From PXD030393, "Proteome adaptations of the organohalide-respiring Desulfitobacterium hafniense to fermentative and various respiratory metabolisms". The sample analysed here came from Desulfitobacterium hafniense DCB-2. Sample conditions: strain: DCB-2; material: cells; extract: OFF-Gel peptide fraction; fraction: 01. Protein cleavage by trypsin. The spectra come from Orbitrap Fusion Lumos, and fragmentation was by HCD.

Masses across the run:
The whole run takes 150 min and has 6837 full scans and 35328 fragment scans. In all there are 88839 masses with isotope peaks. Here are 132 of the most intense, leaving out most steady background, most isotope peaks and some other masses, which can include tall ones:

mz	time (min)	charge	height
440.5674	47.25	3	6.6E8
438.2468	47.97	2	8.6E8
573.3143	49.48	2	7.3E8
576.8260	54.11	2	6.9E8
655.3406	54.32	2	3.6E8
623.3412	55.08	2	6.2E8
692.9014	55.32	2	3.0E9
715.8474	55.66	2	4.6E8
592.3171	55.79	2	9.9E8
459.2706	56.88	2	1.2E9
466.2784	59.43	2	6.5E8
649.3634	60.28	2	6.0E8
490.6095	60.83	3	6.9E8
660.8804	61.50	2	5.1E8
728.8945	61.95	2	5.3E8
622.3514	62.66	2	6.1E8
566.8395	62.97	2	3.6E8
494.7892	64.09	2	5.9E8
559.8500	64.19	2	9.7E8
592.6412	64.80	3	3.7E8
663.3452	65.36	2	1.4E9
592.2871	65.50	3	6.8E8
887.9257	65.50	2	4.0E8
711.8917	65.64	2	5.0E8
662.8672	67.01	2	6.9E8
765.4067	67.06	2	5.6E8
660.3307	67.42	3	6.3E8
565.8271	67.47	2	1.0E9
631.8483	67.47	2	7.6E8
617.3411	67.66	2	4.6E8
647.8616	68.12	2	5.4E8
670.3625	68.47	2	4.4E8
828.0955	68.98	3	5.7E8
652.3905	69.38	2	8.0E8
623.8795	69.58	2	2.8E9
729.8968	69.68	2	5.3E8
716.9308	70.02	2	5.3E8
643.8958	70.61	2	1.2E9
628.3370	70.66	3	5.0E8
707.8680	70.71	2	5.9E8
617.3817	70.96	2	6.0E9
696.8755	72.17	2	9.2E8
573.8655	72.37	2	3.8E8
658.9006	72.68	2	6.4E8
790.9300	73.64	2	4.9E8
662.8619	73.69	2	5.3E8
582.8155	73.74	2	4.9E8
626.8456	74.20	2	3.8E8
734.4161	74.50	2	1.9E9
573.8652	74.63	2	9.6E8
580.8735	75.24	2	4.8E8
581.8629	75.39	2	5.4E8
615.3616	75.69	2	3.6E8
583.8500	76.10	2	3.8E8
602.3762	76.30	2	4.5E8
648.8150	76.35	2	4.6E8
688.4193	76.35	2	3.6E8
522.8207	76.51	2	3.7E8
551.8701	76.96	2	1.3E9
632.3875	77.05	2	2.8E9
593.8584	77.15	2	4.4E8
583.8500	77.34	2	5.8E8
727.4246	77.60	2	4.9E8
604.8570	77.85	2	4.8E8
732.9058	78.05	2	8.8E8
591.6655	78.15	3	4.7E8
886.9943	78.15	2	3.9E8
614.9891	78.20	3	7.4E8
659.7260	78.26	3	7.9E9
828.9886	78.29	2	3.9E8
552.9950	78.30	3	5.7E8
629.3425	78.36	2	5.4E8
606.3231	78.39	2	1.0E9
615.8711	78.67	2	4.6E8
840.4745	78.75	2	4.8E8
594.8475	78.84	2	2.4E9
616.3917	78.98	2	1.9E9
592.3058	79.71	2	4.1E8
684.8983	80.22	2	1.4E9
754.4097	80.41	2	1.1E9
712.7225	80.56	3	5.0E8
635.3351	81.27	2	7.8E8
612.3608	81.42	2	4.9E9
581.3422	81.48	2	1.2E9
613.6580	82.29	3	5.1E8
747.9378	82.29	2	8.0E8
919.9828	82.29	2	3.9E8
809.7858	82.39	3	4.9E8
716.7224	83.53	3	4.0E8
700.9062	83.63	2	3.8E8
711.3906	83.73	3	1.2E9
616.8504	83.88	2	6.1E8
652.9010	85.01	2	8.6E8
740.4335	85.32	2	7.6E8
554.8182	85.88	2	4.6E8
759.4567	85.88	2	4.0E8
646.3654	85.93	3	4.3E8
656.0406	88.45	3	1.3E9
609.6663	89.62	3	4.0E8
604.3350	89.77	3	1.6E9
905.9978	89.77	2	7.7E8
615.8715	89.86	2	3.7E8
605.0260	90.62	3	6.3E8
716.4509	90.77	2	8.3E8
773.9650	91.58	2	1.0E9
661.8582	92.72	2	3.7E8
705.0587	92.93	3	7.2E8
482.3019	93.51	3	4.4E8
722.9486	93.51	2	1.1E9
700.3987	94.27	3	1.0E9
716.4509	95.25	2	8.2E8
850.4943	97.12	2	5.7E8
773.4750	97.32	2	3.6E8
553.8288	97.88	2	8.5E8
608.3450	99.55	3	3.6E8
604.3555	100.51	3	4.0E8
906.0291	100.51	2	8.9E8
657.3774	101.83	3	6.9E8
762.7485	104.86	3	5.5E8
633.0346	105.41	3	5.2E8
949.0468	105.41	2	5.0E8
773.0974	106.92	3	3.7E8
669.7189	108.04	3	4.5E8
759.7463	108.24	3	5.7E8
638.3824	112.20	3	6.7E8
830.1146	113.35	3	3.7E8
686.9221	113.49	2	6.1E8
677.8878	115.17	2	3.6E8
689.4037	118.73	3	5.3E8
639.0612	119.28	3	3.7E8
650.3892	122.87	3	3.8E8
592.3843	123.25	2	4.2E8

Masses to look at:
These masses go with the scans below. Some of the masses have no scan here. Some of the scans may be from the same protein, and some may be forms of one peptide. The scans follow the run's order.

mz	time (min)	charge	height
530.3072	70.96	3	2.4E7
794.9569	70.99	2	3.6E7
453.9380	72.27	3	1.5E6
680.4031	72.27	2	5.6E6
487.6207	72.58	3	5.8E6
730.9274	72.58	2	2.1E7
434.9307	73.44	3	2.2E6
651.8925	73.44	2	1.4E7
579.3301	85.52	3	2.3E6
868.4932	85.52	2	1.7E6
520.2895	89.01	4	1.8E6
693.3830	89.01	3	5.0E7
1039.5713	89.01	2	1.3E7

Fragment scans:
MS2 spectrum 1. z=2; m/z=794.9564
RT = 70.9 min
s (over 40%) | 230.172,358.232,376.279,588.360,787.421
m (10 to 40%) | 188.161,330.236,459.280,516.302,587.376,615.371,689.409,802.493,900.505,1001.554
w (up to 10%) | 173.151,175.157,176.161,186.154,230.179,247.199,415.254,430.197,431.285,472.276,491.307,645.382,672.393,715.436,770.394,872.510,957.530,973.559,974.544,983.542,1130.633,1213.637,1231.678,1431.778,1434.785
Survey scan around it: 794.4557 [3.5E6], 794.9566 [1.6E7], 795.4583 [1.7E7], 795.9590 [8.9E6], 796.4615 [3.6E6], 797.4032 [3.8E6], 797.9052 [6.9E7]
Explained peaks: 376.279: y1, 491.307: y2, 588.360: y3, 689.409: y4, 802.493: y5, 974.544: y7, 1130.633: y9, 1231.678: y10, 358.232: b1, 459.280: b2, 516.302: b3, 615.371: b4, 672.393: b5, 787.421: b6, 900.505: b7, 1001.554: b8, 1213.637: b10, 770.394: b6-NH3, 983.542: b8-H2O, 330.236: a1, 431.285: a2, 587.376: a4, 872.510: a7, 973.559: a8, 230.172: tag ion
Sequence: (+229.16)-QTGVGDITPDK(+229.16) (99%)
Protein: Putative cell wall binding repeat 2-containing protein (Dhaf_4483, B8FWI6)

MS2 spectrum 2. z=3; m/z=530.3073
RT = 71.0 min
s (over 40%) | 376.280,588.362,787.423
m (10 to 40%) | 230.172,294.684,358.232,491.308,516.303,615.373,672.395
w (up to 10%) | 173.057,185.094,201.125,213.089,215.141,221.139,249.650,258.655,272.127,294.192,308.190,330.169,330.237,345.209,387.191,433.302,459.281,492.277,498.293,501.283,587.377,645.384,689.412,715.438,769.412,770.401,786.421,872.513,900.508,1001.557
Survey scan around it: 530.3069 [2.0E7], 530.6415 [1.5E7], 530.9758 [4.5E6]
The same neutral mass as scan 1, in a different charge state and at about the same time. The peaks in common include that scan's b5, b6, b7, b8, y1, y2, y3 and y4.
Explained peaks: 376.280: y1, 491.308: y2, 588.362: y3, 294.684: y3^2, 689.412: y4, 345.209: y4^2, 358.232: b1, 459.281: b2, 516.303: b3, 615.373: b4, 672.395: b5, 787.423: b6, 900.508: b7, 1001.557: b8, 498.293: b3-H2O, 769.412: b6-H2O, 770.401: b6-NH3, 330.237: a1, 587.377: a4, 872.513: a7, 173.057: internal-GD, 185.094: internal-PD-CO, 213.089: internal-PD, 215.141: internal-IT, 272.127: internal-VGD, 330.169: internal-DIT, 387.191: internal-GDIT, 230.172: tag ion
Sequence: (+229.16)-QTGVGDITPDK(+229.16) (99%)
Protein: Putative cell wall binding repeat 2-containing protein (Dhaf_4483, B8FWI6)

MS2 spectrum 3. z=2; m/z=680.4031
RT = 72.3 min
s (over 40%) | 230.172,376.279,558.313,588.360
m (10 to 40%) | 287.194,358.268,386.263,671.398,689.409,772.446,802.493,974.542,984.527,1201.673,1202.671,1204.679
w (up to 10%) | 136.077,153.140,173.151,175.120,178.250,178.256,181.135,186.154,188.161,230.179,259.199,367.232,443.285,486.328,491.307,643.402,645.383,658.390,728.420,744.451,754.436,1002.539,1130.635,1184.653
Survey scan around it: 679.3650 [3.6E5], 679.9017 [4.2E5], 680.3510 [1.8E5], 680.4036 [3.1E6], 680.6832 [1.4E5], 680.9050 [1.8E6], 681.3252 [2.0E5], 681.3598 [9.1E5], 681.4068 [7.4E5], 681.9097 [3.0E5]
Against scan 1, the neutral mass is about 229.11 Da lighter. The peaks in common include scan 1's y1, y2, y3, y4, y5 and y7. Shifted by that mass: scan 1's b3 to 287.194 (b1 here), b4 to 386.263 (b2 here), b5 to 443.285 (b3 here), b6 to 558.313 (b4 here), b7 to 671.398 (b5 here).
Explained peaks: 376.279: y1, 491.307: y2, 588.360: y3, 689.409: y4, 802.493: y5, 974.542: y7, 287.194: b1, 386.263: b2, 443.285: b3, 558.313: b4, 671.398: b5, 772.446: b6, 984.527: b8, 754.436: b6-H2O, 259.199: a1, 358.268: a2, 643.402: a5, 744.451: a6, 230.172: tag ion
Sequence: (+229.16)-GVGDITPDK(+229.16) (99%)
Protein: Putative cell wall binding repeat 2-containing protein (Dhaf_4483, B8FWI6)

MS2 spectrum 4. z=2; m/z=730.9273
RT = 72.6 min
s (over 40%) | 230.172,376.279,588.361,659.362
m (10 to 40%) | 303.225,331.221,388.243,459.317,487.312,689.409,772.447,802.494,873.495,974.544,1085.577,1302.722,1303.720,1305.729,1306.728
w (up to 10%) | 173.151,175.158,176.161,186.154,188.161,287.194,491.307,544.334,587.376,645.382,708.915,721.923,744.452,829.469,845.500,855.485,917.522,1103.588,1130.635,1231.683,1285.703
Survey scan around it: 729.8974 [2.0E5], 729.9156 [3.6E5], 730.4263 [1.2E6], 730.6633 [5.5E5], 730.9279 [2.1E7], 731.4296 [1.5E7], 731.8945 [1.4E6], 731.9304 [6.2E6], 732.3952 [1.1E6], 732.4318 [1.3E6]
Compared with scan 3, this peptide measures about 101.05 Da heavier. Shared peaks include scan 3's y1, y2, y3, y4, y5 and y7. Shifted by that mass: that scan's b1 to 388.243 (b2 here), b2 to 487.312 (b3 here), b3 to 544.334 (b4 here), b4 to 659.362 (b5 here), b5 to 772.447 (b6 here).
Explained peaks: 376.279: y1, 491.307: y2, 588.361: y3, 689.409: y4, 802.494: y5, 917.522: y6, 974.544: y7, 1130.635: y9, 331.221: b1, 388.243: b2, 487.312: b3, 544.334: b4, 659.362: b5, 772.447: b6, 873.495: b7, 1085.577: b9, 855.485: b7-H2O, 303.225: a1, 459.317: a3, 744.452: a6, 845.500: a7, 721.923: prec-H2O^2, 230.172: tag ion
Sequence: (+229.16)-TGVGDITPDK(+229.16) (99%)
Protein: Putative cell wall binding repeat 2-containing protein (Dhaf_4483, B8FWI6)

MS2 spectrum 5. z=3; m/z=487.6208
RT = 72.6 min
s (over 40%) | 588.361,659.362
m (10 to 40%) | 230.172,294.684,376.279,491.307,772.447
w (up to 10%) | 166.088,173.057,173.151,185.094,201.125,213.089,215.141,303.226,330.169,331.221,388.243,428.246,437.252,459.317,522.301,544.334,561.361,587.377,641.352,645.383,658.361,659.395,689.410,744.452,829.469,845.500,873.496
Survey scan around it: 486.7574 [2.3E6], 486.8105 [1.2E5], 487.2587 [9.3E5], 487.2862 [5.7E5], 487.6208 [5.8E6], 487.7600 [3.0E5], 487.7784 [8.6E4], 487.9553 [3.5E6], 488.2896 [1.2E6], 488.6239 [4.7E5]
Same neutral mass as scan 4, at another charge and at about the same time. Shared peaks include scan 4's b4, b5, b6, b7, y1, y2, y3 and y4.
Explained peaks: 376.279: y1, 491.307: y2, 588.361: y3, 294.684: y3^2, 689.410: y4, 331.221: b1, 388.243: b2, 544.334: b4, 659.362: b5, 772.447: b6, 873.496: b7, 641.352: b5-H2O, 303.226: a1, 459.317: a3, 744.452: a6, 845.500: a7, 173.057: internal-GD, 185.094: internal-PD-CO, 213.089: internal-PD, 215.141: internal-IT, 330.169: internal-DIT, 230.172: tag ion
Sequence: (+229.16)-TGVGDITPDK(+229.16) (99%)
Protein: Putative cell wall binding repeat 2-containing protein (Dhaf_4483, B8FWI6)

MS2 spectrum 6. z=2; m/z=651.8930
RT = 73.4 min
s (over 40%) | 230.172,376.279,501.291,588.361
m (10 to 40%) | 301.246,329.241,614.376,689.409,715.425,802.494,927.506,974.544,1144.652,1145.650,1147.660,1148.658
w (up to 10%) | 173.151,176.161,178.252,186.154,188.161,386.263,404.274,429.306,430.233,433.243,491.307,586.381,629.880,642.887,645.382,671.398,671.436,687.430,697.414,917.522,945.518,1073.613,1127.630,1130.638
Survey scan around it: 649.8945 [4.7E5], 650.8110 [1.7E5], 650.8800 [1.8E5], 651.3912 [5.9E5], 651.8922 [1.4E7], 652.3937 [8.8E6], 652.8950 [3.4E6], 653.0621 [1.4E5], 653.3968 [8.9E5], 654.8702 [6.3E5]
Compared with scan 3, this peptide measures about 57.02 Da lighter. Shared peaks include scan 3's y1, y2, y3, y4, y5 and y7. Moved by the same mass: scan 3's b2 to 329.241 (b1 here), b3 to 386.263 (b2 here), b4 to 501.291 (b3 here), b5 to 614.376 (b4 here), b6 to 715.425 (b5 here).
Explained peaks: 376.279: y1, 491.307: y2, 588.361: y3, 689.409: y4, 802.494: y5, 917.522: y6, 974.544: y7, 329.241: b1, 386.263: b2, 501.291: b3, 614.376: b4, 715.425: b5, 927.506: b7, 671.398: y4-H2O, 697.414: b5-H2O, 301.246: a1, 586.381: a4, 687.430: a5, 642.887: prec-H2O^2, 230.172: tag ion
Sequence: (+229.16)-VGDITPDK(+229.16) (99%)
Protein: Putative cell wall binding repeat 2-containing protein (Dhaf_4483, B8FWI6)

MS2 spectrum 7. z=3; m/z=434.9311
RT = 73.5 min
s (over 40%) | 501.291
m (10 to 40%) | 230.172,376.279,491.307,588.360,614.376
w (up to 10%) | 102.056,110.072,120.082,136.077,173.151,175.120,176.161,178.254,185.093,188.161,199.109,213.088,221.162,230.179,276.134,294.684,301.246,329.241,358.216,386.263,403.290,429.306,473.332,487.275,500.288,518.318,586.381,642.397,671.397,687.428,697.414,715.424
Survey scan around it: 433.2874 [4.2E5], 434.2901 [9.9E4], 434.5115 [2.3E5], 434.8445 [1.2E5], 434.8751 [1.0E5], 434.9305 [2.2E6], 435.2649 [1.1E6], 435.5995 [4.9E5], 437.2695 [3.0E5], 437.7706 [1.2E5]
Same neutral mass as scan 6, in a different charge state and at about the same time. Recurring here: that scan's b1, b2, b3, b4, b5, y1, y2 and y3.
Explained peaks: 376.279: y1, 491.307: y2, 588.360: y3, 294.684: y3^2, 329.241: b1, 386.263: b2, 501.291: b3, 614.376: b4, 715.424: b5, 671.397: y4-H2O, 697.414: b5-H2O, 301.246: a1, 586.381: a4, 687.428: a5, 185.093: internal-PD-CO, 199.109: internal-TP, 213.088: internal-PD, 230.172: tag ion
Sequence: (+229.16)-VGDITPDK(+229.16) (99%)
Protein: Putative cell wall binding repeat 2-containing protein (Dhaf_4483, B8FWI6)

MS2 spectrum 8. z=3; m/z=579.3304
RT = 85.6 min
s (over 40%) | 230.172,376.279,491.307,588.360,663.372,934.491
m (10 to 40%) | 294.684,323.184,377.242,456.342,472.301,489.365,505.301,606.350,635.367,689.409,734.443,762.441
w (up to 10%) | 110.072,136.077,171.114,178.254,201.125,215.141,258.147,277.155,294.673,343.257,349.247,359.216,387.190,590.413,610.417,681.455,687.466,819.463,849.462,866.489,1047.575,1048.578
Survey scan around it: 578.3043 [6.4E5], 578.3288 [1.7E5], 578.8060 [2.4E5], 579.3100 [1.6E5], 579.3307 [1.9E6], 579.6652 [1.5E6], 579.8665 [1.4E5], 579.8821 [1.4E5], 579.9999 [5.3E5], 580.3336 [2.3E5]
Against scan 2, the neutral mass is about 147.07 Da heavier. Recurring here: that scan's y1, y2, y3, y3^2 and y4. Shifted by that mass: that scan's b1 to 505.301 (b2 here), b2 to 606.350 (b3 here), b3 to 663.372 (b4 here), b4 to 762.441 (b5 here), b5 to 819.463 (b6 here).
Explained peaks: 376.279: y1, 491.307: y2, 588.360: y3, 294.684: y3^2, 689.409: y4, 377.242: b1, 505.301: b2, 606.350: b3, 663.372: b4, 762.441: b5, 819.463: b6, 934.491: b7, 1047.575: b8, 349.247: a1, 734.443: a5, 215.141: internal-IT, 258.147: internal-TGV, 387.190: internal-GDIT, 230.172: tag ion, 1048.578: b8 isotope
Sequence: (+229.16)-FQTGVGDITPDK(+229.16) (99%)
Protein: Putative cell wall binding repeat 2-containing protein (Dhaf_4483, B8FWI6)

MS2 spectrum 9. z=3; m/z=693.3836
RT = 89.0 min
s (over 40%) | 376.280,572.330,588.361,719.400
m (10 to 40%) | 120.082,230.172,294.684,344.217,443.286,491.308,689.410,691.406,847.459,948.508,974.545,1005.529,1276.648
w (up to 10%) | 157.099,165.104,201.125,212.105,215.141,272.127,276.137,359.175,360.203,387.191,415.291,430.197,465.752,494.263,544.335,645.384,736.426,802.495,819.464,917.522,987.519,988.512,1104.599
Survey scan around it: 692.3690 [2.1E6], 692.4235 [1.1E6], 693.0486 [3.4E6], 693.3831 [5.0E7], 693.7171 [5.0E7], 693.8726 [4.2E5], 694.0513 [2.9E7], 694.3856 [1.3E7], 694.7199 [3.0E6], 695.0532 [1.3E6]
Against scan 8, the neutral mass is about 342.16 Da heavier. The peaks in common include that scan's y1, y2, y3, y3^2 and y4. Moved by the same mass: scan 8's b1 to 719.400 (b4 here), b2 to 847.459 (b5 here), b3 to 948.508 (b6 here), b4 to 1005.529 (b7 here), b5 to 1104.599 (b8 here).
Explained peaks: 376.280: y1, 491.308: y2, 588.361: y3, 294.684: y3^2, 689.410: y4, 802.495: y5, 917.522: y6, 974.545: y7, 344.217: b1, 443.286: b2, 572.330: b3, 719.400: b4, 847.459: b5, 948.508: b6, 1005.529: b7, 1104.599: b8, 1276.648: b10, 987.519: b7-H2O, 988.512: b7-NH3, 415.291: a2, 544.335: a3, 691.406: a4, 819.464: a5, 157.099: internal-GV, 215.141: internal-IT, 272.127: internal-VGD, 276.137: internal-FQ, 387.191: internal-GDIT, 120.082: imm F, 230.172: tag ion
Sequence: (+229.16)-NVEFQTGVGDITPDK(+229.16) (99%)
Protein: Putative cell wall binding repeat 2-containing protein (Dhaf_4483, B8FWI6)

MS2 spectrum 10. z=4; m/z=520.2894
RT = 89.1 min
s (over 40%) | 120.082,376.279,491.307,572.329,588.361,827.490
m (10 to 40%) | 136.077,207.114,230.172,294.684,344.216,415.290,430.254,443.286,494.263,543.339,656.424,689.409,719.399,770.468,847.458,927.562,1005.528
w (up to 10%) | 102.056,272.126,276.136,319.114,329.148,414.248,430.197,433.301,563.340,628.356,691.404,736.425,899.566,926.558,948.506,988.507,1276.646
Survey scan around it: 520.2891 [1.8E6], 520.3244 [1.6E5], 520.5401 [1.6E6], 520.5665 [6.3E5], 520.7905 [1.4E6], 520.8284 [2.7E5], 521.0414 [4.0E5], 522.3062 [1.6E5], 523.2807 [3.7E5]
The same neutral mass as scan 9, in a different charge state and at about the same time. Shared peaks include that scan's b6, b7, b10, y1, y2, y3, y3^2 and y4.
Explained peaks: 376.279: y1, 491.307: y2, 588.361: y3, 294.684: y3^2, 689.409: y4, 344.216: b1, 443.286: b2, 572.329: b3, 719.399: b4, 847.458: b5, 948.506: b6, 1005.528: b7, 1276.646: b10, 988.507: b7-NH3, 415.290: a2, 691.404: a4, 272.126: internal-VGD, 276.136: internal-FQ, 329.148: internal-GVGD, 102.056: imm E, 120.082: imm F, 230.172: tag ion
Sequence: (+229.16)-NVEFQTGVGDITPDK(+229.16) (99%)
Protein: Putative cell wall binding repeat 2-containing protein (Dhaf_4483, B8FWI6)

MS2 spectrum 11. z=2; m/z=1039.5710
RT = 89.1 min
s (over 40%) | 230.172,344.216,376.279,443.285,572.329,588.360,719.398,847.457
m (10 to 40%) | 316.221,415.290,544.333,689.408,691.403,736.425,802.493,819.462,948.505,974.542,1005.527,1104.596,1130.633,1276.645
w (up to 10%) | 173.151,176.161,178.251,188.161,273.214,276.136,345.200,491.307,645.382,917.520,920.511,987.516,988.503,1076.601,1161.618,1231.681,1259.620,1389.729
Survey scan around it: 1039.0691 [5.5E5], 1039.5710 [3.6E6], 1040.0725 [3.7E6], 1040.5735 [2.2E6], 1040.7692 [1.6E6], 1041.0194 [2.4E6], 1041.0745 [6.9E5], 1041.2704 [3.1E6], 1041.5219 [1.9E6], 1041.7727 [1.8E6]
The same neutral mass as scan 10, in a different charge state and at about the same time. Recurring here: scan 10's b5, b6, b7, b10, y1, y2, y3 and y4.
Explained peaks: 376.279: y1, 491.307: y2, 588.360: y3, 689.408: y4, 802.493: y5, 917.520: y6, 974.542: y7, 1130.633: y9, 1231.681: y10, 344.216: b1, 443.285: b2, 572.329: b3, 719.398: b4, 847.457: b5, 948.505: b6, 1005.527: b7, 1104.596: b8, 1161.618: b9, 1276.645: b10, 1389.729: b11, 987.516: b7-H2O, 988.503: b7-NH3, 1259.620: b10-NH3, 316.221: a1, 415.290: a2, 544.333: a3, 691.403: a4, 819.462: a5, 920.511: a6, 1076.601: a8, 276.136: internal-FQ, 230.172: tag ion
Sequence: (+229.16)-NVEFQTGVGDITPDK(+229.16) (99%)
Protein: Putative cell wall binding repeat 2-containing protein (Dhaf_4483, B8FWI6)

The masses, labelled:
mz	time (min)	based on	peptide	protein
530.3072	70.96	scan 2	(+229.16)-QTGVGDITPDK(+229.16)	Putative cell wall binding repeat 2-containing protein (B8FWI6)
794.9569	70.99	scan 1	(+229.16)-QTGVGDITPDK(+229.16)	Putative cell wall binding repeat 2-containing protein (B8FWI6)
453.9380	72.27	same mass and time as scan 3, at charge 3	(+229.16)-GVGDITPDK(+229.16)	Putative cell wall binding repeat 2-containing protein (B8FWI6)
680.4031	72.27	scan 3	(+229.16)-GVGDITPDK(+229.16)	Putative cell wall binding repeat 2-containing protein (B8FWI6)
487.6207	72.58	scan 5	(+229.16)-TGVGDITPDK(+229.16)	Putative cell wall binding repeat 2-containing protein (B8FWI6)
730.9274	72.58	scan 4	(+229.16)-TGVGDITPDK(+229.16)	Putative cell wall binding repeat 2-containing protein (B8FWI6)
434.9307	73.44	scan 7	(+229.16)-VGDITPDK(+229.16)	Putative cell wall binding repeat 2-containing protein (B8FWI6)
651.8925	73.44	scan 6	(+229.16)-VGDITPDK(+229.16)	Putative cell wall binding repeat 2-containing protein (B8FWI6)
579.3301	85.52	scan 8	(+229.16)-FQTGVGDITPDK(+229.16)	Putative cell wall binding repeat 2-containing protein (B8FWI6)
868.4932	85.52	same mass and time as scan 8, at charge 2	(+229.16)-FQTGVGDITPDK(+229.16)	Putative cell wall binding repeat 2-containing protein (B8FWI6)
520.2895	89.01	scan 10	(+229.16)-NVEFQTGVGDITPDK(+229.16)	Putative cell wall binding repeat 2-containing protein (B8FWI6)
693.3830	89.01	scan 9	(+229.16)-NVEFQTGVGDITPDK(+229.16)	Putative cell wall binding repeat 2-containing protein (B8FWI6)
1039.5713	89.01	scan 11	(+229.16)-NVEFQTGVGDITPDK(+229.16)	Putative cell wall binding repeat 2-containing protein (B8FWI6)

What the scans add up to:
- Scans 1, 2, 3, 4, 5, 6, 7, 8, 9, 10 and 11: 6 peptides of Putative cell wall binding repeat 2-containing protein (Dhaf_4483, B8FWI6). These scans cover residues 444-458 of its 1135 residues.